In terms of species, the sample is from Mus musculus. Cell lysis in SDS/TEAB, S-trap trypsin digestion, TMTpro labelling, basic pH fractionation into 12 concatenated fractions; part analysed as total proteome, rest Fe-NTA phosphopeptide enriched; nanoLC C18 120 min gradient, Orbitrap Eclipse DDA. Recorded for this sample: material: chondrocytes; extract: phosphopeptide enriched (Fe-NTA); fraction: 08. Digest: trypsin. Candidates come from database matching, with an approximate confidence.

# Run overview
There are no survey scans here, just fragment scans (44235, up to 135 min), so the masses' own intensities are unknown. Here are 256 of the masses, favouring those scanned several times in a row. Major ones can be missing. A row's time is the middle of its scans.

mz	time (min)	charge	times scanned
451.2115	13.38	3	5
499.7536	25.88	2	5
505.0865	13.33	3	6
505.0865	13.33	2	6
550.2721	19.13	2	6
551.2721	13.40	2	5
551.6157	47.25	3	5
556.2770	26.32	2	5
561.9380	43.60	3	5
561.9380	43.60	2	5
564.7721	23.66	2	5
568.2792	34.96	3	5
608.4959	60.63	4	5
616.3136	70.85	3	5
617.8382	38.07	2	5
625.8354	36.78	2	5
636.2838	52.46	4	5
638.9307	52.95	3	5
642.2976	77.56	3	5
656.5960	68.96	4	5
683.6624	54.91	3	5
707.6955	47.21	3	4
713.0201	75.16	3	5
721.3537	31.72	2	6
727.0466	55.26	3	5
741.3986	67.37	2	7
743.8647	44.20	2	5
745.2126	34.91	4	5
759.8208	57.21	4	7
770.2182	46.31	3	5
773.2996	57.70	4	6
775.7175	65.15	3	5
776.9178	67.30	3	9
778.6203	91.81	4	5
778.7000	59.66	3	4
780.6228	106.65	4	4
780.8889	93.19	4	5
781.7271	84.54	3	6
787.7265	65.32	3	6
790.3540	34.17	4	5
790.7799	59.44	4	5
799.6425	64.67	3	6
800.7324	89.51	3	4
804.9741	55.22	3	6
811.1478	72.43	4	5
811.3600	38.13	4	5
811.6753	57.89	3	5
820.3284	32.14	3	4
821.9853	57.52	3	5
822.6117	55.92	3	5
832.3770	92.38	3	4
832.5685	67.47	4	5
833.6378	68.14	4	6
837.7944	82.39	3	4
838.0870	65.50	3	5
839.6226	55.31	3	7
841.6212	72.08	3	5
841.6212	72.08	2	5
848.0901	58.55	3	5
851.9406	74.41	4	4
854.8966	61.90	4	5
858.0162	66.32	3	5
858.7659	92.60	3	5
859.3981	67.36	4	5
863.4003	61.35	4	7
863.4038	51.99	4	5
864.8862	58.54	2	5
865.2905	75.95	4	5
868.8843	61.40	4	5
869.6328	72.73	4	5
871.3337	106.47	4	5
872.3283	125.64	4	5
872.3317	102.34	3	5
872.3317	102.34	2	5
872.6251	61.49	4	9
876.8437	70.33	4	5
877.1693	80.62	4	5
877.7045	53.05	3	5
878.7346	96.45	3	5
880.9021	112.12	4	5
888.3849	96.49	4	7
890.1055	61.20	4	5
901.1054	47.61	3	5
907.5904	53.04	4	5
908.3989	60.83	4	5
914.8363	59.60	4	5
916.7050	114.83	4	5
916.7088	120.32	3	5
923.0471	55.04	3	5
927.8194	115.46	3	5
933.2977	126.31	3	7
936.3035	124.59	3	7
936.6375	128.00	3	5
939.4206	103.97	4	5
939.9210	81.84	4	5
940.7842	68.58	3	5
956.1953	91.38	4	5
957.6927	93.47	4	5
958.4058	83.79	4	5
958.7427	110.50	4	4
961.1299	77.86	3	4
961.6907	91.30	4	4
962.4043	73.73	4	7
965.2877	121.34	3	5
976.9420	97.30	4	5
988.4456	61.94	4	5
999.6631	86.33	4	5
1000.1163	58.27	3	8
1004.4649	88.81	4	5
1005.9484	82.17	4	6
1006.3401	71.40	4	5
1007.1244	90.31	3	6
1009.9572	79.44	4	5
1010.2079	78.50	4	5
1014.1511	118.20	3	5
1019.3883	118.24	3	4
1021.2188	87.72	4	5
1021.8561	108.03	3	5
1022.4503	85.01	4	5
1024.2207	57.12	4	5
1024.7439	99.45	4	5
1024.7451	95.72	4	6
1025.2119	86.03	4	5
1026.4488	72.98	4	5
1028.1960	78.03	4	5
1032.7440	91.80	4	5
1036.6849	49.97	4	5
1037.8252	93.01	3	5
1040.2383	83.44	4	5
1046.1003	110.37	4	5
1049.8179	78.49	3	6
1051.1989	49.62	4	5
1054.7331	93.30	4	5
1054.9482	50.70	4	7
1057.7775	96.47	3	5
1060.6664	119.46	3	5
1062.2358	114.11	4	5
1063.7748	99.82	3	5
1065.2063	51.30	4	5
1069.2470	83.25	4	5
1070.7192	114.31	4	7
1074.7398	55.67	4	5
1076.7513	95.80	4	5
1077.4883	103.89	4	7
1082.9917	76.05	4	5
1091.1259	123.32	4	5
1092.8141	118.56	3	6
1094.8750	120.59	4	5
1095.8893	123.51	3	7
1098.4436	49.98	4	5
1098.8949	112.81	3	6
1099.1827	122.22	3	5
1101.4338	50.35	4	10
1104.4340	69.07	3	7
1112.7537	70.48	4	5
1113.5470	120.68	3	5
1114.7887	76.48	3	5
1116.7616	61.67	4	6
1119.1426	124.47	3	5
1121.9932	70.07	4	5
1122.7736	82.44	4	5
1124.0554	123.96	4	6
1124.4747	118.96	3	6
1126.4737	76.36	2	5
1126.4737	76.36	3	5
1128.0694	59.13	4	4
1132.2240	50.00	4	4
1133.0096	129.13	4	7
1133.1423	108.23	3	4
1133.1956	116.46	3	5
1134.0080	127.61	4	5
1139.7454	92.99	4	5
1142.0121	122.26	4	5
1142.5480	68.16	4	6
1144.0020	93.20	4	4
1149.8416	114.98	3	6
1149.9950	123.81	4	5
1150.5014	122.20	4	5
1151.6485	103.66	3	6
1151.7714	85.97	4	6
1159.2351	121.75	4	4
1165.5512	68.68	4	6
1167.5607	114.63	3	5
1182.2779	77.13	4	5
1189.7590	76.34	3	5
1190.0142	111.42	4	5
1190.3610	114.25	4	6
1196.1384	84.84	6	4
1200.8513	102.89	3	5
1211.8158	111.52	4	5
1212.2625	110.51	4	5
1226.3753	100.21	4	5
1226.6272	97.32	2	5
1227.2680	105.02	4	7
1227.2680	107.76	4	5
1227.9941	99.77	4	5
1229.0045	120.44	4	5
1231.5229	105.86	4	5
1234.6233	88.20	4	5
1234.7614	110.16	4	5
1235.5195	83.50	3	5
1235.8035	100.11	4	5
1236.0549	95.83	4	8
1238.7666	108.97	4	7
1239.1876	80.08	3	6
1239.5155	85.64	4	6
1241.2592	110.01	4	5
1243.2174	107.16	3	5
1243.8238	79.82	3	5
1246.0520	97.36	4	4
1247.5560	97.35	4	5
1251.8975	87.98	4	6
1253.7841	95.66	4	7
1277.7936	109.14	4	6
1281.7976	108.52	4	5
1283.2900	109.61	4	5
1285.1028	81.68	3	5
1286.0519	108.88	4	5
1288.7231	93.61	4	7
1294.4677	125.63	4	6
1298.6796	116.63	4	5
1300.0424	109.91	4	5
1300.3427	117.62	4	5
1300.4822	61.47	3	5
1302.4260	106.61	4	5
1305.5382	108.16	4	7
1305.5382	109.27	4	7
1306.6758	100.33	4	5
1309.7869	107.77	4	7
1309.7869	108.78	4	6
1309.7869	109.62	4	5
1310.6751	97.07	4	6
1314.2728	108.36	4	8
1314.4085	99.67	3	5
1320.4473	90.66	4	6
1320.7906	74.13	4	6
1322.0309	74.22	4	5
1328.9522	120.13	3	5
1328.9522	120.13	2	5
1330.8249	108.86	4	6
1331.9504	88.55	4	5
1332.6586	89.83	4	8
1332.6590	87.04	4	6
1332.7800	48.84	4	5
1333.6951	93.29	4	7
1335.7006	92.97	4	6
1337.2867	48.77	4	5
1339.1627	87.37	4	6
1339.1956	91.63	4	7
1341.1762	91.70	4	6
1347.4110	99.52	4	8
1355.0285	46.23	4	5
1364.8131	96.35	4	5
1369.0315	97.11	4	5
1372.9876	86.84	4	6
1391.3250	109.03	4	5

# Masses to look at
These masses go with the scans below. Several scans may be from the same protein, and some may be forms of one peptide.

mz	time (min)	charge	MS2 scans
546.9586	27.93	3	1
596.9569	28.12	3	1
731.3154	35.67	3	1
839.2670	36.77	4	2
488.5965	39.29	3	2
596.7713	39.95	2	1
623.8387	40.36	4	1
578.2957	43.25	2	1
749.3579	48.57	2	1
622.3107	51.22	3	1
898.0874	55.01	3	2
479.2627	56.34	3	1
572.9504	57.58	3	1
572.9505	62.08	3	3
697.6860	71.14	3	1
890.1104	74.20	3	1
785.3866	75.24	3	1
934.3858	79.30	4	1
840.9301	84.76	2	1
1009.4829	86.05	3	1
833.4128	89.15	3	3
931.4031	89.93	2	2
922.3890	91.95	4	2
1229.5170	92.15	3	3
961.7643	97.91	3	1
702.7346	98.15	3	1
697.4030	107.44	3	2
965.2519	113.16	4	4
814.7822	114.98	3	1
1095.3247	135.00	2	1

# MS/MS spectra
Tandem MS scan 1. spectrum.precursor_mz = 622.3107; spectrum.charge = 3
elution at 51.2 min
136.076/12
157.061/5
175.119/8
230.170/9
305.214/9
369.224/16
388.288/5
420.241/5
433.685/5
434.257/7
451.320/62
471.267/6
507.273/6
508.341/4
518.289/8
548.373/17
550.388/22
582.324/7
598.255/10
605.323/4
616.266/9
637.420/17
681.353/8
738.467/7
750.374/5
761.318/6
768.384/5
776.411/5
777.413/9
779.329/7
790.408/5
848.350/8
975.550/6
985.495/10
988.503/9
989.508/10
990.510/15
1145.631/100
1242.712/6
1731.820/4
Peak identities: 451.320 (y1 +K[+304.2071]) | 550.388 (y2 +V) | 637.420 (y3 +S) | 738.467 (y4 +T) | 616.266 (b3 +[+304.2071]-S[+79.9663]GS) | 779.329 (b4 +Y) | 518.289 (b3-H3PO4) | 598.255 (b3-H2O) | 681.353 (b4-H3PO4) | 761.318 (b4-H2O) | 768.384 (b5-H3PO4) | 848.350 (b5-H2O) | 136.076 (immonium Y) | 305.214 (whole tag)
First choice: [+304.2071]-S[+79.9663]GSYSSSSTSVK[+304.2071]
Match confidence: 0.95
From: Proteinase-activated receptor 2 (F2rl1, P55086)

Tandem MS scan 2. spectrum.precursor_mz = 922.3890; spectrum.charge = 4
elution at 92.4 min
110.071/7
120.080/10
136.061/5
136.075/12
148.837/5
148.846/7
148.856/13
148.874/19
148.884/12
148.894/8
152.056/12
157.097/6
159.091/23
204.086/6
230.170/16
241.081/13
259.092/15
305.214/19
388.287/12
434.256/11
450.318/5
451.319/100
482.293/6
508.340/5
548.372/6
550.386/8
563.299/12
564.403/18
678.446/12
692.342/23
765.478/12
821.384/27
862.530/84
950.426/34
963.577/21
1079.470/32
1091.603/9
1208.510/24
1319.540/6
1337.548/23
Peak identities: 451.319 (y1 +K[+304.2071]) | 564.403 (y2 +I) | 678.446 (y3 +N) | 765.478 (y4 +S) | 862.530 (y5 +P) | 963.577 (y6 +T) | 482.293 (y6²⁺) | 434.256 (b1 +[+304.2071]-E) | 563.299 (b2 +E) | 692.342 (b3 +E) | 821.384 (b4 +E) | 950.426 (b5 +E) | 1079.470 (b6 +E) | 1208.510 (b7 +E) | 1337.548 (b8 +E) | 1319.540 (b8-H2O) | 241.081 (int. EE-H2O) | 259.092 (int. EE) | 159.091 (immonium W) | 305.214 (whole tag)
First choice: [+304.2071]-EEEEEEEEC[+57.0215]EDS[+79.9663]DDDGGGWITPSNIK[+304.2071]
Match confidence: 0.99
From: RNA-binding protein NOB1 (Nob1, Q8BW10)

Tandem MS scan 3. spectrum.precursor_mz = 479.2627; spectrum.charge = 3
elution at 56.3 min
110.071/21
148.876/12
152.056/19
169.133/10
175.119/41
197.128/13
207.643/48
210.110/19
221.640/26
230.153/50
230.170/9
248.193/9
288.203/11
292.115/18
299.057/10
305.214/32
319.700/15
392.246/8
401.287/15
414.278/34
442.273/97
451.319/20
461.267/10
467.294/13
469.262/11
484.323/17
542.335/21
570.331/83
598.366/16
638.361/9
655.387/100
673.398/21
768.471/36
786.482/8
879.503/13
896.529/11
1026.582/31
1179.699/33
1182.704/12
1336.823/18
Peak identities: 175.119 (y1 +R) | 288.203 (y2 +I) | 401.287 (y3 +L) | 442.273 (b1 +[+304.2071]-H) | 221.640 (b1²⁺) | 570.331 (b2 +Q) | 484.323 (y4-H3PO4) | 598.366 (y5-H3PO4) | 655.387 (y6-H3PO4) | 768.471 (y7-H3PO4) | 896.529 (y8-H3PO4) | 469.262 (b6-H3PO4²⁺) | 414.278 (a1) | 542.335 (a2) | 110.071 (immonium H) | 305.214 (whole tag)
First choice: [+304.2071]-HQIGNT[+79.9663]LIR
Match confidence: 0.99
From: Phosphatase and actin regulator 4 (Phactr4, Q501J7)

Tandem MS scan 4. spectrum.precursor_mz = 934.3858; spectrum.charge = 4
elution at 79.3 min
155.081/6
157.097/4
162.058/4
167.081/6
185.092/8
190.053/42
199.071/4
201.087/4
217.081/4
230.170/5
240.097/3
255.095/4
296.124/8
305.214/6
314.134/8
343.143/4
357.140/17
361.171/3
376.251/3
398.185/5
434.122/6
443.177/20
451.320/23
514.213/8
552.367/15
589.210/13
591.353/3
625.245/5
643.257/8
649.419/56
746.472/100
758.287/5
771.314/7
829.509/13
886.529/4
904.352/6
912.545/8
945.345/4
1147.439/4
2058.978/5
Peak identities: 451.320 (y1 +K[+304.2071]) | 552.367 (y2 +T) | 649.419 (y3 +P) | 746.472 (y4 +P) | 190.053 (b1 +[+42.0106]-M[+15.9949]) | 434.122 (b3 +ED) | 829.509 (y5-H3PO4) | 255.095 (b2-CH4SO) | 162.058 (a1) | 155.081 (int. PG) | 157.097 (int. PS-CO) | 167.081 (int. PS-H2O) | 185.092 (int. PS) | 199.071 (int. SE-H2O) | 201.087 (int. EA) | 217.081 (int. SE) | 296.124 (int. PSE-H2O) | 314.134 (int. PSE) | 343.143 (int. PGMG) | 357.140 (int. PSGD) | 443.177 (int. PSEE) | 514.213 (int. PSEEA) | 589.210 (int. PGMGMD) | 643.257 (int. PSEEAE) | 305.214 (whole tag)
First choice: [+42.0106]-M[+15.9949]EDPSEEAEQPSGDPGMGMDSVEAGDTT[+79.9663]PPTK[+304.2071]
Match confidence: 0.55
From: Phosphatase and actin regulator 4 (Phactr4, Q501J7), if the peptide is right

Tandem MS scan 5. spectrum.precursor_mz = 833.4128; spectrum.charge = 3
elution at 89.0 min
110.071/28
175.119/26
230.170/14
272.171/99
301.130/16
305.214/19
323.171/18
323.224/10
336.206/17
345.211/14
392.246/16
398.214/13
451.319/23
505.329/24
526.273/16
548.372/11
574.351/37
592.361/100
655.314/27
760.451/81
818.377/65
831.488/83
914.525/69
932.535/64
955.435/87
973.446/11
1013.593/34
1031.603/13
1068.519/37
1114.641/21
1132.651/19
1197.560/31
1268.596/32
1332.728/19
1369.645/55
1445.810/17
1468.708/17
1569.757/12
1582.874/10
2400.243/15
Peak identities: 175.119 (y1 +R) | 272.171 (y2 +P) | 392.246 (b1 +[+304.2071]-S) | 505.329 (b2 +L) | 592.361 (b3 +S) | 760.451 (b5 +PA) | 831.488 (b6 +A) | 932.535 (b7 +T) | 1031.603 (b8 +V) | 1132.651 (b9 +T) | 1332.728 (b11 +AE) | 1445.810 (b12 +L) | 1582.874 (b13 +H) | 398.214 (y4-H3PO4) | 526.273 (y5-H3PO4) | 655.314 (y6-H3PO4) | 818.377 (y7-H3PO4) | 955.435 (y8-H3PO4) | 1068.519 (y9-H3PO4) | 1197.560 (y10-H3PO4) | 1268.596 (y11-H3PO4) | 1369.645 (y12-H3PO4) | 1468.708 (y13-H3PO4) | 1569.757 (y14-H3PO4) | 574.351 (b3-H2O) | 914.525 (b7-H2O) | 1013.593 (b8-H2O) | 1114.641 (b9-H2O) | 301.130 (int. HY) | 110.071 (immonium H) | 305.214 (whole tag)
First choice: [+304.2071]-SLSPAATVTAELHYEQGS[+79.9663]PR
Match confidence: 0.99
From: Phospholipid transfer protein C2CD2L (C2cd2l, Q80X80)

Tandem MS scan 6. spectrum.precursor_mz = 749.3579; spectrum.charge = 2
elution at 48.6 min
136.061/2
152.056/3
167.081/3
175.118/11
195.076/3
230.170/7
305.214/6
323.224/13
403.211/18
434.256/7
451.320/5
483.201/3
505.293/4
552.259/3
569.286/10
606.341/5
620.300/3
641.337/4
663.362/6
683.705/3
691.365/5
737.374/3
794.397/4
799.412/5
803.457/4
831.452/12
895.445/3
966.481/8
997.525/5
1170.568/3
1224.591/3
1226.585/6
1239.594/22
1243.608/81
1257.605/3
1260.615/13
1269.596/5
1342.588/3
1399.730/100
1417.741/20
Peak identities: 175.118 (y1 +R) | 403.211 (y3 +PM) | 434.256 (b1 +[+304.2071]-E) | 505.293 (b2 +A) | 606.341 (b3 +T) | 663.362 (b4 +G) | 831.452 (b6 +PA) | 569.286 (y5-H3PO4) | 737.374 (y7-H3PO4) | 794.397 (y8-H3PO4) | 895.445 (y9-H3PO4) | 966.481 (y10-H3PO4) | 997.525 (b8-H3PO4) | 803.457 (a6) | 305.214 (whole tag)
First choice: [+304.2071]-EATGPAPS[+79.9663]PMR
Match confidence: 0.99
From: Cell division cycle protein 20 homolog (Cdc20, Q9JJ66)

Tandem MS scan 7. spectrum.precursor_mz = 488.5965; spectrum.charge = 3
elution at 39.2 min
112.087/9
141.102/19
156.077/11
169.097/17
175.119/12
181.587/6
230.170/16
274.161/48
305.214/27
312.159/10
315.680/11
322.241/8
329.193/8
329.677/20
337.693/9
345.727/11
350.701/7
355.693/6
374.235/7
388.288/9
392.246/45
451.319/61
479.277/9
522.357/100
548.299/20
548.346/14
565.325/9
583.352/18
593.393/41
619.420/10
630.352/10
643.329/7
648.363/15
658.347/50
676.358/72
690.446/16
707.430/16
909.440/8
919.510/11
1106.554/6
Peak identities: 451.319 (y1 +K[+304.2071]) | 522.357 (y2 +A) | 593.393 (y3 +A) | 690.446 (y4 +P) | 345.727 (y4²⁺) | 392.246 (b1 +[+304.2071]-S) | 479.277 (b2 +S) | 548.299 (b3-H3PO4) | 676.358 (b4-H3PO4) | 141.102 (int. PA-CO) | 169.097 (int. PA) | 305.214 (whole tag)
First choice: [+304.2071]-SSS[+79.9663]QPAAK[+304.2071]
Match confidence: 0.98
From: Metastasis-associated protein MTA2 (Mta2, Q9R190)

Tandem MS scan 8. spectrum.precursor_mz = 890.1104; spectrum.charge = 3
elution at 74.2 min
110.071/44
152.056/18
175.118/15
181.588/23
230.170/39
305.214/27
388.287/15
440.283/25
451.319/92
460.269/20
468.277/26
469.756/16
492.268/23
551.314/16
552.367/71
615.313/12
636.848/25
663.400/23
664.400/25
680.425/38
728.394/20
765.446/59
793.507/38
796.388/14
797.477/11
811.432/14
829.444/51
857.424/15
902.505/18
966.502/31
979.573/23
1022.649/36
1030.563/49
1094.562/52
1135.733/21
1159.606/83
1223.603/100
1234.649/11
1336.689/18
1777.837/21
Peak identities: 451.319 (y1 +K[+304.2071]) | 552.367 (y2 +T) | 680.425 (y3 +Q) | 793.507 (y4 +I) | 979.573 (y6 +GE) | 468.277 (b1 +[+304.2071]-Y) | 615.313 (b2 +M[+15.9949]) | 728.394 (b3 +L) | 829.444 (b4 +T) | 966.502 (b5 +H) | 1094.562 (b6 +Q) | 1223.603 (b7 +E) | 1336.689 (b8 +L) | 663.400 (y3-NH3) | 1234.649 (y9-H3PO4) | 551.314 (b2-CH4SO) | 664.400 (b3-CH4SO) | 765.446 (b4-CH4SO) | 811.432 (b4-H2O) | 902.505 (b5-CH4SO) | 1030.563 (b6-CH4SO) | 1159.606 (b7-CH4SO) | 796.388 (b11-H3PO4²⁺) | 1777.837 (b13-H3PO4) | 440.283 (a1) | 110.071 (immonium H) | 305.214 (whole tag)
First choice: [+304.2071]-YM[+15.9949]LTHQELAS[+79.9663]DGEIQTK[+304.2071]
Match confidence: 0.99
From: Kinesin-like protein KIF23 (Kif23, E9Q5G3)

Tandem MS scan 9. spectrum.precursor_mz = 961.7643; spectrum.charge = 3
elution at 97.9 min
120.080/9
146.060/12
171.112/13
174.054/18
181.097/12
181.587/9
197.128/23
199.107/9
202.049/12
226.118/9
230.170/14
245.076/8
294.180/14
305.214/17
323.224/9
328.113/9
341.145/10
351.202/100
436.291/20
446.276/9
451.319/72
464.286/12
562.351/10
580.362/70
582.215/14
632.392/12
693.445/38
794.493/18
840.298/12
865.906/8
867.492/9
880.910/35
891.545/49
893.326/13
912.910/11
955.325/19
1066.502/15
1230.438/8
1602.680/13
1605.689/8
Peak identities: no ion series assigned
First choice: none found

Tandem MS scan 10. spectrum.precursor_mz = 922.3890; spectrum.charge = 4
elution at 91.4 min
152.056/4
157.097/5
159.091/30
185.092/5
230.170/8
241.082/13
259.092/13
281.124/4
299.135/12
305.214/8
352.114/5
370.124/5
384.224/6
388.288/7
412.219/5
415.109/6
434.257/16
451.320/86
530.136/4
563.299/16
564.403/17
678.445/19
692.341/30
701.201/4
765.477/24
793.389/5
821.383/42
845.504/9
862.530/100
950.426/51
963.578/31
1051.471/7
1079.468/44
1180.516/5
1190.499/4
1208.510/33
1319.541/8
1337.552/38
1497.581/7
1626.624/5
Same precursor as scan 2. Recurring here: that scan's b7, b8, y1, y2, y3, y4, y5 and y6.
Peak identities: 451.320 (y1 +K[+304.2071]) | 564.403 (y2 +I) | 678.445 (y3 +N) | 765.477 (y4 +S) | 862.530 (y5 +P) | 963.578 (y6 +T) | 434.257 (b1 +[+304.2071]-E) | 563.299 (b2 +E) | 692.341 (b3 +E) | 821.383 (b4 +E) | 950.426 (b5 +E) | 1079.468 (b6 +E) | 1208.510 (b7 +E) | 1337.552 (b8 +E) | 1497.581 (b9 +C[+57.0215]) | 1626.624 (b10 +E) | 845.504 (y5-NH3) | 1190.499 (b7-H2O) | 1319.541 (b8-H2O) | 793.389 (a4) | 1051.471 (a6) | 1180.516 (a7) | 157.097 (int. PS-CO) | 185.092 (int. PS) | 241.082 (int. EE-H2O) | 259.092 (int. EE) | 281.124 (int. PSN-H2O) | 299.135 (int. PSN) | 412.219 (int. PSNI) | 159.091 (immonium W) | 305.214 (whole tag)
First choice: [+304.2071]-EEEEEEEEC[+57.0215]EDS[+79.9663]DDDGGGWITPSNIK[+304.2071]
Match confidence: 0.98
From: RNA-binding protein NOB1 (Nob1, Q8BW10)

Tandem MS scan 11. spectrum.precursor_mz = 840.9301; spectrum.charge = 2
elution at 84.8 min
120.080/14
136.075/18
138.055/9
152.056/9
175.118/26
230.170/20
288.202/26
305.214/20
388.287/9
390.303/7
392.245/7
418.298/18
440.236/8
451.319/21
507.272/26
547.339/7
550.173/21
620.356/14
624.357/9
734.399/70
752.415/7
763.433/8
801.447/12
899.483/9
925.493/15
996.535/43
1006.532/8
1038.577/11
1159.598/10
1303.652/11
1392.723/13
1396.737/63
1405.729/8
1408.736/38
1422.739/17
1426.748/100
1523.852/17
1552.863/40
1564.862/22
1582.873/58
Peak identities: 175.118 (y1 +R) | 288.202 (y2 +L) | 418.298 (b1 +[+304.2071]-L) | 547.339 (b2 +E) | 925.493 (b5 +SQY) | 1038.577 (b6 +L) | 390.303 (a1) | 136.075 (immonium Y) | 305.214 (whole tag)
First choice: [+304.2071]-LESQYLTSS[+79.9663]LR
Match confidence: 0.50
Alternatives: [+304.2071]-LESQYLTS[+79.9663]SLR, probability 0.25; [+304.2071]-LESQYLT[+79.9663]SSLR, probability 0.15
The doubt is over which residue is modified.
From: Phosphatidylinositol-3,5-bisphosphate 3-phosphatase MTMR3 (Mtmr3, Q8K296)

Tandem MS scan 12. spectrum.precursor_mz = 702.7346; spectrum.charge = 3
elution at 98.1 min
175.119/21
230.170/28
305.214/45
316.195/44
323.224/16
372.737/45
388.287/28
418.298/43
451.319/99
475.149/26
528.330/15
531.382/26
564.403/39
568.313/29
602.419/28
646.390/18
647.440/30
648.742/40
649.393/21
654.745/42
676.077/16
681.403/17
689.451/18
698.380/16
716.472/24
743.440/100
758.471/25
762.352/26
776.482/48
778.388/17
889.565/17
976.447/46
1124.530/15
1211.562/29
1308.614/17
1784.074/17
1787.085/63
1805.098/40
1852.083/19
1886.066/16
Peak identities: 451.319 (y1 +K[+304.2071]) | 564.403 (y2 +L) | 698.380 (b9²⁺) | 647.440 (y3-CH4SO) | 776.482 (y4-CH4SO) | 889.565 (y5-CH4SO) | 316.195 (b3-H3PO4²⁺) | 372.737 (b4-H3PO4²⁺) | 528.330 (b7-H3PO4²⁺) | 568.313 (b7-H2O²⁺) | 649.393 (b9-H3PO4²⁺) | 681.403 (p-CH4SO³⁺) | 305.214 (whole tag)
First choice: [+304.2071]-TRS[+79.9663]LPITIEM[+15.9949]LK[+304.2071]
Match confidence: 0.95
Alternatives: [+304.2071]-T[+79.9663]RSLPITIEM[+15.9949]LK[+304.2071], probability 0.05
The doubt is over which residue is modified.
From: Phosphatase and actin regulator 4 (Phactr4, Q501J7)

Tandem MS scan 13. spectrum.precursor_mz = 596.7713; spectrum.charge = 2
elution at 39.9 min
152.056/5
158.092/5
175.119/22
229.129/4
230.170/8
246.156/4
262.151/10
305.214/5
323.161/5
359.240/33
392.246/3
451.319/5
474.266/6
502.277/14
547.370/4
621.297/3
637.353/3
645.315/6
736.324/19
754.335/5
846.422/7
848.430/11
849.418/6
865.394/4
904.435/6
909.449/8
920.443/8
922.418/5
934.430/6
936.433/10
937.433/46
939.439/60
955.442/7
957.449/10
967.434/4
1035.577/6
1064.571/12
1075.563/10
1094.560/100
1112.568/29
Peak identities: 175.119 (y1 +R) | 246.156 (y2 +A) | 359.240 (y3 +L) | 474.266 (y4 +D) | 392.246 (b1 +[+304.2071]-S) | 158.092 (y1-NH3) | 229.129 (y2-NH3) | 621.297 (b3-H3PO4) | 736.324 (b4-H3PO4) | 920.443 (b6-H3PO4) | 305.214 (whole tag)
First choice: [+304.2071]-SC[+57.0215]S[+79.9663]DLAR
Match confidence: 0.90
Alternatives: [+304.2071]-S[+79.9663]C[+57.0215]SDLAR, probability 0.05
The doubt is over which residue is modified.
From: [F-actin]-monooxygenase MICAL1 (Mical1, Q8VDP3)

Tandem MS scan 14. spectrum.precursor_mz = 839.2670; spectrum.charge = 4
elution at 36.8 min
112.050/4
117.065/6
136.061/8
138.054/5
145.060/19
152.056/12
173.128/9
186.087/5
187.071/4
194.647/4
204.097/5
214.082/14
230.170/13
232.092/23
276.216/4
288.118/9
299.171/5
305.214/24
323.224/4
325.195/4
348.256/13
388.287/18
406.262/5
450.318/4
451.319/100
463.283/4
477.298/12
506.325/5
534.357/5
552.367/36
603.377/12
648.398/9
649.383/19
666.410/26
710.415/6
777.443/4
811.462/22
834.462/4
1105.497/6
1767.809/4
Peak identities: no ion series assigned
First choice: no reliable match

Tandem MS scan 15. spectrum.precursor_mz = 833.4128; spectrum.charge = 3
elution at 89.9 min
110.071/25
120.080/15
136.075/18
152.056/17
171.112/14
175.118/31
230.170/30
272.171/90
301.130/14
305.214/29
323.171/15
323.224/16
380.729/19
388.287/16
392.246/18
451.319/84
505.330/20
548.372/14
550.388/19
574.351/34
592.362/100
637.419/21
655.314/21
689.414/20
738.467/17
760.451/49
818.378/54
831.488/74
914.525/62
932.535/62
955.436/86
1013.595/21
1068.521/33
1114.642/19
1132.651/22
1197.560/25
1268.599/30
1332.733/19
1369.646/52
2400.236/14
Same precursor as scan 5. Shared peaks include that scan's b3, b5, b6, b7, b9, b11, y1 and y2.
Peak identities: 175.118 (y1 +R) | 272.171 (y2 +P) | 392.246 (b1 +[+304.2071]-S) | 505.330 (b2 +L) | 592.362 (b3 +S) | 689.414 (b4 +P) | 760.451 (b5 +A) | 831.488 (b6 +A) | 932.535 (b7 +T) | 1132.651 (b9 +VT) | 1332.733 (b11 +AE) | 655.314 (y6-H3PO4) | 818.378 (y7-H3PO4) | 955.436 (y8-H3PO4) | 1068.521 (y9-H3PO4) | 1197.560 (y10-H3PO4) | 1268.599 (y11-H3PO4) | 1369.646 (y12-H3PO4) | 574.351 (b3-H2O) | 914.525 (b7-H2O) | 1013.595 (b8-H2O) | 1114.642 (b9-H2O) | 301.130 (int. HY) | 110.071 (immonium H) | 136.075 (immonium Y) | 305.214 (whole tag)
First choice: [+304.2071]-SLSPAATVTAELHYEQGS[+79.9663]PR
Match confidence: 0.99
From: Phospholipid transfer protein C2CD2L (C2cd2l, Q80X80)

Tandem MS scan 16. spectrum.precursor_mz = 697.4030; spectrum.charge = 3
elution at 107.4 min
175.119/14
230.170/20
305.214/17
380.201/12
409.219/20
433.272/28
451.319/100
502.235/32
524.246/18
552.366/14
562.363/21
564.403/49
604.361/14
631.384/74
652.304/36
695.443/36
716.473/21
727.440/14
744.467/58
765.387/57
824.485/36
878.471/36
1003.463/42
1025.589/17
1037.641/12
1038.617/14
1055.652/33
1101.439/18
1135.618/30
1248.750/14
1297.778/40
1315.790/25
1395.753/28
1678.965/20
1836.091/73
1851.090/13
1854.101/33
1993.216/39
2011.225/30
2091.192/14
Peak identities: 451.319 (y1 +K[+304.2071]) | 564.403 (y2 +L) | 695.443 (y3 +M) | 824.485 (y4 +E) | 1038.617 (y6 +TI) | 1248.750 (y8 +PI) | 562.363 (b2 +[+304.2071]-TR) | 1395.753 (b9) | 631.384 (b3-H3PO4) | 744.467 (b4-H3PO4) | 1055.652 (b7-H3PO4) | 1135.618 (b7-H2O) | 1297.778 (b9-H3PO4) | 305.214 (whole tag)
First choice: [+304.2071]-TRS[+79.9663]LPITIEMLK[+304.2071]
Match confidence: 0.98
From: Phosphatase and actin regulator 4 (Phactr4, Q501J7)

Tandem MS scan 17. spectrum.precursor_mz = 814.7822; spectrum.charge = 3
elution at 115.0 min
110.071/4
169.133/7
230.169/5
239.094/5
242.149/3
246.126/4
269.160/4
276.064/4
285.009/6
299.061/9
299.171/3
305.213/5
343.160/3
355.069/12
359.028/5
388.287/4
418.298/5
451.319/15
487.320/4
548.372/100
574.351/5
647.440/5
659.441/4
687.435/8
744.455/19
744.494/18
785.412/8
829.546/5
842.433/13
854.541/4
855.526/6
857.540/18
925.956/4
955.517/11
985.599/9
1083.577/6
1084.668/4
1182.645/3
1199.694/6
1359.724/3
Peak identities: 451.319 (y1 +K[+304.2071]) | 548.372 (y2 +P) | 647.440 (y3 +V) | 744.494 (y4 +P) | 418.298 (b1 +[+304.2071]-L) | 785.412 (b4 +S[+79.9663]SI) | 842.433 (b5 +G) | 955.517 (b6 +I) | 1083.577 (b7 +Q) | 1182.645 (b8 +V) | 855.526 (y5-NH3) | 487.320 (b2-H3PO4) | 574.351 (b3-H3PO4) | 687.435 (b4-H3PO4) | 744.455 (b5-H3PO4) | 857.540 (b6-H3PO4) | 985.599 (b7-H3PO4) | 1084.668 (b8-H3PO4) | 1199.694 (b9-H3PO4) | 1359.724 (b10-H3PO4) | 242.149 (int. IQ) | 276.064 (int. DC[+57.0215]) | 299.171 (int. GIQ) | 343.160 (int. QVD) | 305.213 (whole tag)
First choice: [+304.2071]-LS[+79.9663]SIGIQVDC[+57.0215]IQPVPK[+304.2071]
Match confidence: 0.65
Alternatives: [+304.2071]-LSS[+79.9663]IGIQVDC[+57.0215]IQPVPK[+304.2071], probability 0.30
The doubt is over which residue is modified.
From: Disks large-associated protein 4 (Dlgap4, B1AZP2)

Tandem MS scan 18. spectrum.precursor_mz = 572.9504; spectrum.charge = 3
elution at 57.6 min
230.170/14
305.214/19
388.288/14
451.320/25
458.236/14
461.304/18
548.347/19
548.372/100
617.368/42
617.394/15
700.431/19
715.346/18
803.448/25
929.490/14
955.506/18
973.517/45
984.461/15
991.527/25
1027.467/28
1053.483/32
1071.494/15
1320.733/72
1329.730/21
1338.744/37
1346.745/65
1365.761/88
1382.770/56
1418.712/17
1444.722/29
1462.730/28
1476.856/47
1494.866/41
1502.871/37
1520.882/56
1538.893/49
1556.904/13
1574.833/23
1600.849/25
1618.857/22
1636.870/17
Peak identities: 451.320 (y1 +K[+304.2071]) | 548.372 (y2 +P) | 548.347 (b2 +[+304.2071]-SR) | 715.346 (b3 +S[+79.9663]) | 617.394 (y3-H3PO4) | 617.368 (b3-H3PO4) | 803.448 (b4-H3PO4) | 984.461 (b5-H2O) | 1071.494 (b6-H3PO4) | 305.214 (whole tag)
First choice: [+304.2071]-SRS[+79.9663]WTS[+79.9663]PK[+304.2071]
Match confidence: 0.85
Alternatives: [+304.2071]-SRSWT[+79.9663]S[+79.9663]PK[+304.2071], probability 0.05
The doubt is over which residue is modified.
From: Serine/arginine-rich splicing factor 10 (Srsf10, Q9R0U0)

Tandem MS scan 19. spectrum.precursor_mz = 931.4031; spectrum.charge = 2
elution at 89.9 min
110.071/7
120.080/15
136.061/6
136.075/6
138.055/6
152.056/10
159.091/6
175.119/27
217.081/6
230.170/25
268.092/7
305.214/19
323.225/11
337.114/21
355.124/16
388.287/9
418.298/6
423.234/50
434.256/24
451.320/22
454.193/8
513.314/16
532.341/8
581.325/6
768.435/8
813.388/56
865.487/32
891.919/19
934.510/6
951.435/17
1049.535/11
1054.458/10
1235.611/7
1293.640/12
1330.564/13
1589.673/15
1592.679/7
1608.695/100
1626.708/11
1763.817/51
Peak identities: 175.119 (y1 +R) | 423.234 (y3 +FT) | 813.388 (y6 +FQD) | 434.256 (b1 +[+304.2071]-E) | 581.325 (b2 +F) | 1054.458 (y9-H3PO4) | 1330.564 (y11-H3PO4) | 951.435 (b6-H3PO4) | 120.080 (immonium F) | 305.214 (whole tag)
First choice: [+304.2071]-EFES[+79.9663]GDFQDFTR
Match confidence: 0.99
From: Synergin gamma (Synrg, Q5SV85)

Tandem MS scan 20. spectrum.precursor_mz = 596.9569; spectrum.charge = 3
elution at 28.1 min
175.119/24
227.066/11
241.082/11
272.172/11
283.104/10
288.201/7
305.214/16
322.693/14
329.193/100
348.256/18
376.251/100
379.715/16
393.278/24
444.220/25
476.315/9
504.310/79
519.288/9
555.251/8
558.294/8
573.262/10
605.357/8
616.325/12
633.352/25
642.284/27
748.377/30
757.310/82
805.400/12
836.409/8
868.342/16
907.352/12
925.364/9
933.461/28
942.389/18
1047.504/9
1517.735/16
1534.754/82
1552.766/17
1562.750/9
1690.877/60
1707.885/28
Peak identities: 175.119 (y1 +R) | 519.288 (y5) | 836.409 (y8 +STE) | 933.461 (y9 +P) | 1047.504 (y10 +N) | 322.693 (b3-H3PO4²⁺) | 379.715 (b4-H3PO4²⁺) | 305.214 (whole tag)
First choice: [+304.2071]-RNS[+79.9663]NPSTESVSAR
Match confidence: 0.90
From: Uncharacterized protein C4orf54 homolog (E0CYV9)

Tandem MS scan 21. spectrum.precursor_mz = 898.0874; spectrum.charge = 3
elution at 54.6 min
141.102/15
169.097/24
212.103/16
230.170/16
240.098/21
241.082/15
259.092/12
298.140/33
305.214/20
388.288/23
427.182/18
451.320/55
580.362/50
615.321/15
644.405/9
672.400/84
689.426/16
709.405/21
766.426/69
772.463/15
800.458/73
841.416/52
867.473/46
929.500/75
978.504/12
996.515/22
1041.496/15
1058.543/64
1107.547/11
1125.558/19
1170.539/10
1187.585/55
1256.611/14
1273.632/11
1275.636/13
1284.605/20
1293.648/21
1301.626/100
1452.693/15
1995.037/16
Peak identities: 451.320 (y1 +K[+304.2071]) | 580.362 (y2 +E) | 709.405 (y3 +E) | 766.426 (y4 +G) | 867.473 (y5 +T) | 996.515 (y6 +E) | 1125.558 (y7 +E) | 1293.648 (y9 +PA) | 978.504 (y6-H2O) | 1107.547 (y7-H2O) | 1275.636 (y9-H2O) | 240.098 (b2-H3PO4) | 672.400 (b3-H3PO4) | 800.458 (b4-H3PO4) | 929.500 (b5-H3PO4) | 1058.543 (b6-H3PO4) | 1187.585 (b7-H3PO4) | 1301.626 (b8-H3PO4) | 141.102 (int. PA-CO) | 169.097 (int. PA) | 212.103 (int. NP) | 241.082 (int. EE-H2O) | 259.092 (int. EE) | 298.140 (int. PAE) | 427.182 (int. PAEE) | 689.426 (int. QK[+304.2071]Q) | 305.214 (whole tag)
First choice: [+42.0106]-S[+79.9663]QK[+304.2071]QEEENPAEETGEEK[+304.2071]
Match confidence: 0.99
From: Alpha-endosulfine (Ensa, P60840)

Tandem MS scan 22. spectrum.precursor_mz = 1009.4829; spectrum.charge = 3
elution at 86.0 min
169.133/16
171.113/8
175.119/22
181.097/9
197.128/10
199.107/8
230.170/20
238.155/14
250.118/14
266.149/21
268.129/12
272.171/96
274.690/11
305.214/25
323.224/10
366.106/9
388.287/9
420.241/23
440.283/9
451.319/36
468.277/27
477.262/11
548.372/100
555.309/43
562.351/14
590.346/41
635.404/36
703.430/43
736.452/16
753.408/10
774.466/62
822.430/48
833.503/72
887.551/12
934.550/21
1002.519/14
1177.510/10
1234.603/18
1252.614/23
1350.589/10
Peak identities: 451.319 (y1 +K[+304.2071]) | 548.372 (y2 +P) | 274.690 (y2²⁺) | 635.404 (y3 +S) | 736.452 (y4 +T) | 833.503 (y5 +P) | 934.550 (y6 +T) | 468.277 (b1 +[+304.2071]-Y) | 555.309 (b2 +S) | 753.408 (b4 +PT) | 822.430 (b5-H3PO4) | 1350.589 (b9-H3PO4) | 440.283 (a1) | 169.133 (int. PV-CO) | 171.113 (int. PT-CO) | 181.097 (int. PT-H2O) | 197.128 (int. PV) | 199.107 (int. PT) | 366.106 (int. PTS[+79.9663]) | 305.214 (whole tag)
First choice: [+304.2071]-YSPTS[+79.9663]PTYS[+79.9663]PTSPVYTPTSPK[+304.2071]
Match confidence: 0.60
Alternatives: [+304.2071]-YSPTS[+79.9663]PTYSPTS[+79.9663]PVYTPTSPK[+304.2071], probability 0.15; [+304.2071]-YSPTS[+79.9663]PT[+79.9663]YSPTSPVYTPTSPK[+304.2071], probability 0.10; [+304.2071]-YSPTS[+79.9663]PTY[+79.9663]SPTSPVYTPTSPK[+304.2071], probability 0.05
The doubt is over which residue is modified.
From: DNA-directed RNA polymerase II subunit RPB1 (Polr2a, P08775)

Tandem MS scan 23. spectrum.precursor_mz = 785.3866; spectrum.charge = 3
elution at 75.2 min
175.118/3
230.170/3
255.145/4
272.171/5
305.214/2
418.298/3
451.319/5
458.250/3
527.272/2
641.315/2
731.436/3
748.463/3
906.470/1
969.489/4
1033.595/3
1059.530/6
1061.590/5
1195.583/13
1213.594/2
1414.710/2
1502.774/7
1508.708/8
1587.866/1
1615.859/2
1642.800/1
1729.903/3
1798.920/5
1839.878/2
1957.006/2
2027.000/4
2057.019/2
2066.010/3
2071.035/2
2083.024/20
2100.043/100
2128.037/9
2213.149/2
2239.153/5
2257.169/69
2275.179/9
Peak identities: 175.118 (y1 +R) | 272.171 (y2 +P) | 458.250 (y3 +W) | 418.298 (b1 +[+304.2071]-L) | 748.463 (b4 +SSR) | 1061.590 (b7 +PSE) | 1502.774 (b11) | 1615.859 (b12 +L) | 1729.903 (b13 +N) | 255.145 (y2-NH3) | 527.272 (y4-H3PO4) | 641.315 (y5-H3PO4) | 969.489 (y8-H3PO4) | 1195.583 (y10-H3PO4) | 1508.708 (y13-H3PO4) | 731.436 (b4-NH3) | 1798.920 (b14-H3PO4) | 1033.595 (a7) | 1587.866 (a12) | 305.214 (whole tag)
First choice: [+304.2071]-LSSRPSEPETNLNS[+79.9663]WPR
Match confidence: 0.99
From: Phosphatase and actin regulator 4 (Phactr4, Q501J7)

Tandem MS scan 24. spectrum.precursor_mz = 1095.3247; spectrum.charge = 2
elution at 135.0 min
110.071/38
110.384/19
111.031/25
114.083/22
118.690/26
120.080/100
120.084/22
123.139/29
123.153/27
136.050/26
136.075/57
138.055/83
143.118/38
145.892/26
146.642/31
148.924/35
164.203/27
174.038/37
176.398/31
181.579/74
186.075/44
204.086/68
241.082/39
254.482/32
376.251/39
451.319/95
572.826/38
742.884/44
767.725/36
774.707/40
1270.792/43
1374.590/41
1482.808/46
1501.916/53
Peak identities: no ion series assigned
First choice: no confident match

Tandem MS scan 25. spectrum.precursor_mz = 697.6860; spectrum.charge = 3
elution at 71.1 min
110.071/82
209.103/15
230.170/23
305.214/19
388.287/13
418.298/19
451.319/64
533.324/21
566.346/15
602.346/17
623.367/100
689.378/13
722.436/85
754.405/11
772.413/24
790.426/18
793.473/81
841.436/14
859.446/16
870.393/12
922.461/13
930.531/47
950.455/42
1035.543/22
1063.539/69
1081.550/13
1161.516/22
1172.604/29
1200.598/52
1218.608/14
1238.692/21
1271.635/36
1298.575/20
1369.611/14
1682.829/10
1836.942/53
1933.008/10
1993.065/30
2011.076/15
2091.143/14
Peak identities: 451.319 (y1 +K[+304.2071]) | 566.346 (y2 +D) | 623.367 (y3 +G) | 722.436 (y4 +V) | 793.473 (y5 +A) | 930.531 (y6 +H) | 418.298 (b1 +[+304.2071]-L) | 533.324 (b2 +D) | 1161.516 (b7) | 1298.575 (b8 +H) | 1369.611 (b9 +A) | 602.346 (b3-H3PO4) | 689.378 (b4-H3PO4) | 790.426 (b5-H3PO4) | 870.393 (b5-H2O) | 950.455 (b6-H3PO4) | 1063.539 (b7-H3PO4) | 1200.598 (b8-H3PO4) | 1271.635 (b9-H3PO4) | 209.103 (int. HA) | 110.071 (immonium H) | 305.214 (whole tag)
First choice: [+304.2071]-LDS[+79.9663]STC[+57.0215]LHAVGDK[+304.2071]
Match confidence: 0.80
Alternatives: [+304.2071]-LDSS[+79.9663]TC[+57.0215]LHAVGDK[+304.2071], probability 0.15
The doubt is over which residue is modified.
From: Glutamine--fructose-6-phosphate aminotransferase [isomerizing] 2 (Gfpt2, Q9Z2Z9)

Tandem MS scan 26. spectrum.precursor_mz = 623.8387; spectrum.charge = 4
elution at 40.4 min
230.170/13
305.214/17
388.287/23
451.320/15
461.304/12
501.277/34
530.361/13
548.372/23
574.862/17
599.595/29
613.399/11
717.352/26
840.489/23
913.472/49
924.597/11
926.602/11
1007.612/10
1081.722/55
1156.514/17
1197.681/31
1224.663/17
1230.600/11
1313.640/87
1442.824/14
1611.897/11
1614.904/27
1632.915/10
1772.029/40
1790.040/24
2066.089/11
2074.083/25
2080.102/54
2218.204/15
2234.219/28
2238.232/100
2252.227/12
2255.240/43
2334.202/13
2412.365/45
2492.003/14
Peak identities: 451.320 (y1 +K[+304.2071]) | 1081.722 (y4 +PTK[+304.2071]) | 1230.600 (b8) | 1313.640 (b9-H3PO4) | 305.214 (whole tag)
First choice: [+304.2071]-ENQPEDRGT[+79.9663]PTK[+304.2071]K[+304.2071]
Match confidence: 0.90
From: Cell division cycle protein 20 homolog (Cdc20, Q9JJ66)

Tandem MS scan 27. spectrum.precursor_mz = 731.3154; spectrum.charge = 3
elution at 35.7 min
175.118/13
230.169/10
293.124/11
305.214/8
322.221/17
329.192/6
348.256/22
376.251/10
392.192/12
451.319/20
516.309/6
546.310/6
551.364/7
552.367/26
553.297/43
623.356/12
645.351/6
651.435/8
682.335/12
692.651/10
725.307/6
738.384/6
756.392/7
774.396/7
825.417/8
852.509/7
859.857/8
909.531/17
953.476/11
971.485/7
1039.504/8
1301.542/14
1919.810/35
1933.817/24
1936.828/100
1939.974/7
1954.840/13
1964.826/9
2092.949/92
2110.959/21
Peak identities: 175.118 (y1 +R) | 546.310 (y4 +QSR) | 725.307 (y11²⁺) | 376.251 (b1 +[+304.2071]-A) | 859.857 (y14-H3PO4²⁺) | 516.309 (b3-H3PO4) | 645.351 (b4-H3PO4) | 774.396 (b5-H3PO4) | 1919.810 (b14-H3PO4) | 348.256 (a1) | 305.214 (whole tag)
First choice: [+304.2071]-AGT[+79.9663]EEEEEEEEQSRR
Match confidence: 0.90
From: Proteasome assembly chaperone 1 (Psmg1, Q9JK23)

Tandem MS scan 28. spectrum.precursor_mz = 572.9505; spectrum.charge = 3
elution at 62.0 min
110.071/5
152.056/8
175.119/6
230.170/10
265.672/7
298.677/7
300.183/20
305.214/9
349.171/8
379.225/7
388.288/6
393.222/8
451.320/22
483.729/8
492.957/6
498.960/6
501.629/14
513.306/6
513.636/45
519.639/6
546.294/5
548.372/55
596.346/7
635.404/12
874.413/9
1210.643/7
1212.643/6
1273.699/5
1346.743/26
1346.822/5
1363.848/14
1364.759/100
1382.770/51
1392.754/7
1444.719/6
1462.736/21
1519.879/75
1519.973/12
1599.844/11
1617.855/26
Peak identities: 451.320 (y1 +K[+304.2071]) | 548.372 (y2 +P) | 635.404 (y3 +S) | 265.672 (b2-H3PO4²⁺) | 349.171 (b3-H3PO4²⁺) | 305.214 (whole tag)
First choice: [+304.2071]-S[+79.9663]RS[+79.9663]WTSPK[+304.2071]
Match confidence: 0.90
Alternatives: [+304.2071]-S[+79.9663]RSWT[+79.9663]SPK[+304.2071], probability 0.10
The doubt is over which residue is modified.
From: Serine/arginine-rich splicing factor 10 (Srsf10, Q9R0U0)

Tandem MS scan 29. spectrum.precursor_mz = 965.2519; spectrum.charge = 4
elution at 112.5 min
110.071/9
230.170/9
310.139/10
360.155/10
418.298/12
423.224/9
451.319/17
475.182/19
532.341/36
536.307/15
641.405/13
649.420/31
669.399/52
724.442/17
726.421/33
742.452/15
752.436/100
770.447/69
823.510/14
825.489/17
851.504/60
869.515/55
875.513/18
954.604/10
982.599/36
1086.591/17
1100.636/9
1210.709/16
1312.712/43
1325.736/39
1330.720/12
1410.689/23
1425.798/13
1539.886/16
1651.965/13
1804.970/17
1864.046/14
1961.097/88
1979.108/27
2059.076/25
Peak identities: 451.319 (y1 +K[+304.2071]) | 649.420 (y3 +PT) | 875.513 (y5 +PE) | 1410.689 (y9) | 2059.076 (y15) | 418.298 (b1 +[+304.2071]-I) | 532.341 (b2 +N) | 669.399 (b3 +H) | 770.447 (b4 +T) | 869.515 (b5 +V) | 982.599 (b6 +I) | 1210.709 (b8 +LD) | 1325.736 (b9 +D) | 1100.636 (y7-H3PO4) | 1312.712 (y9-H3PO4) | 1425.798 (y10-H3PO4) | 1651.965 (y12-H3PO4) | 1864.046 (y14-H3PO4) | 1961.097 (y15-H3PO4) | 752.436 (b4-H2O) | 851.504 (b5-H2O) | 641.405 (a3) | 742.452 (a4) | 954.604 (a6) | 310.139 (int. DPP) | 360.155 (int. DPF) | 423.224 (int. PPDL) | 475.182 (int. DDPF) | 536.307 (int. PPDLL) | 110.071 (immonium H)
First choice: [+304.2071]-INHTVILDDPFDDPPDLLIPDRS[+79.9663]PEPTK[+304.2071]
Match confidence: 0.99
From: Peptidyl-prolyl cis-trans isomerase-like 4 (Ppil4, Q9CXG3)

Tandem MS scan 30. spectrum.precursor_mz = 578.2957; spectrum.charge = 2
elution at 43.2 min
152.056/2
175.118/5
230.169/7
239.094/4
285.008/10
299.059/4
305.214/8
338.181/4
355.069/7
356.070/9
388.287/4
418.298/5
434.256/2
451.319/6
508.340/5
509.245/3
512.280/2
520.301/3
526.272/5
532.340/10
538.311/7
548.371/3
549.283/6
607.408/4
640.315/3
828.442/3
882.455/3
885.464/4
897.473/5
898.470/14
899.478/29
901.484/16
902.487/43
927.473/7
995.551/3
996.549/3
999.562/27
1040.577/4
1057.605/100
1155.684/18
Peak identities: 175.118 (y1 +R) | 418.298 (b1 +[+304.2071]-L) | 532.340 (b2 +N) | 526.272 (y5-H3PO4) | 640.315 (y6-H3PO4) | 305.214 (whole tag)
First choice: [+304.2071]-LNPNAS[+79.9663]R
Match confidence: 0.90
From: RNA-binding protein NOB1 (Nob1, Q8BW10)

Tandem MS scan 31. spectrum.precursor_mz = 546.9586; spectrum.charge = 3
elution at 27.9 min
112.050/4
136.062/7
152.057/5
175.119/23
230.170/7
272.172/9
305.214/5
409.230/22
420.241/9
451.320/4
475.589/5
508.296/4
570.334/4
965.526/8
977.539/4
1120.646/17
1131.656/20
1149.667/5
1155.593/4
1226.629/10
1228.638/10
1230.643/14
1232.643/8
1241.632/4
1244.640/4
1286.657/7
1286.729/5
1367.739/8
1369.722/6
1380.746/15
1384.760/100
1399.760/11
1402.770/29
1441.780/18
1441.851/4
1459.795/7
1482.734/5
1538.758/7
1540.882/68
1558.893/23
Peak identities: 175.119 (y1 +R) | 409.230 (y3 +PH) | 420.241 (b1 +[+304.2071]-D) | 1230.643 (b6) | 305.214 (whole tag)
First choice: [+304.2071]-DGGPK[+304.2071]S[+79.9663]PHR
Match confidence: 0.90
From: Cdc42 effector protein 4 (Cdc42ep4, Q9JM96)

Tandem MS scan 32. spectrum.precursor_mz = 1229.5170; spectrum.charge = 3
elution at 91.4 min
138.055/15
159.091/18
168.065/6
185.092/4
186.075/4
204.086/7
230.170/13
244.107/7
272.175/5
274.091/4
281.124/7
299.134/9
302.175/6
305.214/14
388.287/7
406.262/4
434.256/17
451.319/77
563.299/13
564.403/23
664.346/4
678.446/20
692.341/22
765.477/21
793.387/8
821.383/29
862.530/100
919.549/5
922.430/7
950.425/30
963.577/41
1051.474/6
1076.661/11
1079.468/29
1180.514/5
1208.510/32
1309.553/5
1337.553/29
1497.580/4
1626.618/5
Same neutral mass as scan 2, in a different charge state. Shared peaks include that scan's b7, b8, y1, y2, y3, y4, y5 and y6.
Peak identities: 451.319 (y1 +K[+304.2071]) | 564.403 (y2 +I) | 678.446 (y3 +N) | 765.477 (y4 +S) | 862.530 (y5 +P) | 963.577 (y6 +T) | 1076.661 (y7 +I) | 434.256 (b1 +[+304.2071]-E) | 563.299 (b2 +E) | 692.341 (b3 +E) | 821.383 (b4 +E) | 950.425 (b5 +E) | 1079.468 (b6 +E) | 1208.510 (b7 +E) | 1337.553 (b8 +E) | 1497.580 (b9 +C[+57.0215]) | 1626.618 (b10 +E) | 406.262 (a1) | 664.346 (a3) | 793.387 (a4) | 922.430 (a5) | 1051.474 (a6) | 1180.514 (a7) | 1309.553 (a8) | 185.092 (int. PS) | 244.107 (int. GW) | 281.124 (int. PSN-H2O) | 299.134 (int. PSN) | 159.091 (immonium W) | 305.214 (whole tag)
First choice: [+304.2071]-EEEEEEEEC[+57.0215]EDS[+79.9663]DDDGGGWITPSNIK[+304.2071]
Match confidence: 0.99
From: RNA-binding protein NOB1 (Nob1, Q8BW10)

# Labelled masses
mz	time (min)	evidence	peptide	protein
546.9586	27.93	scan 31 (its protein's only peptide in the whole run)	[+304.2071]-DGGPK[+304.2071]S[+79.9663]PHR	Cdc42ep4 (rests on one peptide)
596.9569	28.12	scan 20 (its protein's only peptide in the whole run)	[+304.2071]-RNS[+79.9663]NPSTESVSAR	Uncharacterized protein C4orf54 homolog (E0CYV9) (rests on one peptide)
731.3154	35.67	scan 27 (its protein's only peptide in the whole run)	[+304.2071]-AGT[+79.9663]EEEEEEEEQSRR	Psmg1 (rests on one peptide)
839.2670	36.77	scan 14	not assigned	-
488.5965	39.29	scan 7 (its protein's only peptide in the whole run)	[+304.2071]-SSS[+79.9663]QPAAK[+304.2071]	Mta2 (rests on one peptide)
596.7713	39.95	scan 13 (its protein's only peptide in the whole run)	[+304.2071]-SC[+57.0215]S[+79.9663]DLAR (site uncertain)	Mical1 (rests on one peptide)
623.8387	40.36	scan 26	[+304.2071]-ENQPEDRGT[+79.9663]PTK[+304.2071]K[+304.2071]	Cdc20
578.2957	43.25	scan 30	[+304.2071]-LNPNAS[+79.9663]R	Nob1
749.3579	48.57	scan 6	[+304.2071]-EATGPAPS[+79.9663]PMR	Cdc20
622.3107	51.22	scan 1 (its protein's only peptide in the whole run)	[+304.2071]-S[+79.9663]GSYSSSSTSVK[+304.2071]	F2rl1 (rests on one peptide)
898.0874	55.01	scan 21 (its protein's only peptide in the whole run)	[+42.0106]-S[+79.9663]QK[+304.2071]QEEENPAEETGEEK[+304.2071]	Ensa (rests on one peptide)
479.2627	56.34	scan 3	[+304.2071]-HQIGNT[+79.9663]LIR	Phactr4
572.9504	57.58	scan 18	[+304.2071]-SRS[+79.9663]WTS[+79.9663]PK[+304.2071] (site uncertain)	Srsf10
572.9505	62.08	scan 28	[+304.2071]-S[+79.9663]RS[+79.9663]WTSPK[+304.2071] (site uncertain)	Srsf10
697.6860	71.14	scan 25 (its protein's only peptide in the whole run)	[+304.2071]-LDS[+79.9663]STC[+57.0215]LHAVGDK[+304.2071] (site uncertain)	Gfpt2 (rests on one peptide)
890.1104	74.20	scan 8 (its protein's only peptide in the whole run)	[+304.2071]-YM[+15.9949]LTHQELAS[+79.9663]DGEIQTK[+304.2071]	Kif23 (rests on one peptide)
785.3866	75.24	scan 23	[+304.2071]-LSSRPSEPETNLNS[+79.9663]WPR	Phactr4
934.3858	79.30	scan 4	[+42.0106]-M[+15.9949]EDPSEEAEQPSGDPGMGMDSVEAGDTT[+79.9663]PPTK[+304.2071] (uncertain)	Phactr4, if the peptide is right
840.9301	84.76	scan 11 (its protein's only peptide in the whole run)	[+304.2071]-LESQYLTSS[+79.9663]LR (site uncertain)	Mtmr3 (rests on one peptide)
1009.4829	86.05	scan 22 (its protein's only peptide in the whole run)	[+304.2071]-YSPTS[+79.9663]PTYS[+79.9663]PTSPVYTPTSPK[+304.2071] (site uncertain)	Polr2a (rests on one peptide)
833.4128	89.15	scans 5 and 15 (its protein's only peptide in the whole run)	[+304.2071]-SLSPAATVTAELHYEQGS[+79.9663]PR	C2cd2l (rests on one peptide)
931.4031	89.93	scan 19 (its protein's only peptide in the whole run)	[+304.2071]-EFES[+79.9663]GDFQDFTR	Synrg (rests on one peptide)
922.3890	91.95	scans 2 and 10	[+304.2071]-EEEEEEEEC[+57.0215]EDS[+79.9663]DDDGGGWITPSNIK[+304.2071]	Nob1
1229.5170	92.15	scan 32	[+304.2071]-EEEEEEEEC[+57.0215]EDS[+79.9663]DDDGGGWITPSNIK[+304.2071]	Nob1
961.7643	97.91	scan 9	not assigned	-
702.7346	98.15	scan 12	[+304.2071]-TRS[+79.9663]LPITIEM[+15.9949]LK[+304.2071] (site uncertain)	Phactr4
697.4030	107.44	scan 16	[+304.2071]-TRS[+79.9663]LPITIEMLK[+304.2071]	Phactr4
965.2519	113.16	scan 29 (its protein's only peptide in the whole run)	[+304.2071]-INHTVILDDPFDDPPDLLIPDRS[+79.9663]PEPTK[+304.2071]	Ppil4 (rests on one peptide)
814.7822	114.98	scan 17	[+304.2071]-LS[+79.9663]SIGIQVDC[+57.0215]IQPVPK[+304.2071] (site uncertain)	Dlgap4
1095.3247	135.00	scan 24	not assigned	-

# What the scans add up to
- Scans 2, 10, 30 and 32: 2 peptides of RNA-binding protein NOB1 (Nob1, Q8BW10). These scans cover residues 181-206 and 390-396 of its 403 residues.
- Scans 3, 12, 16 and 23: 3 peptides of Phosphatase and actin regulator 4 (Phactr4, Q501J7). These scans cover residues 455-466, 544-560 and 571-579 of its 694 residues. Scan 4 may belong here too.
- Scans 6 and 26: 2 peptides of Cell division cycle protein 20 homolog (Cdc20, Q9JJ66). These scans cover residues 34-44 and 98-110 of its 499 residues.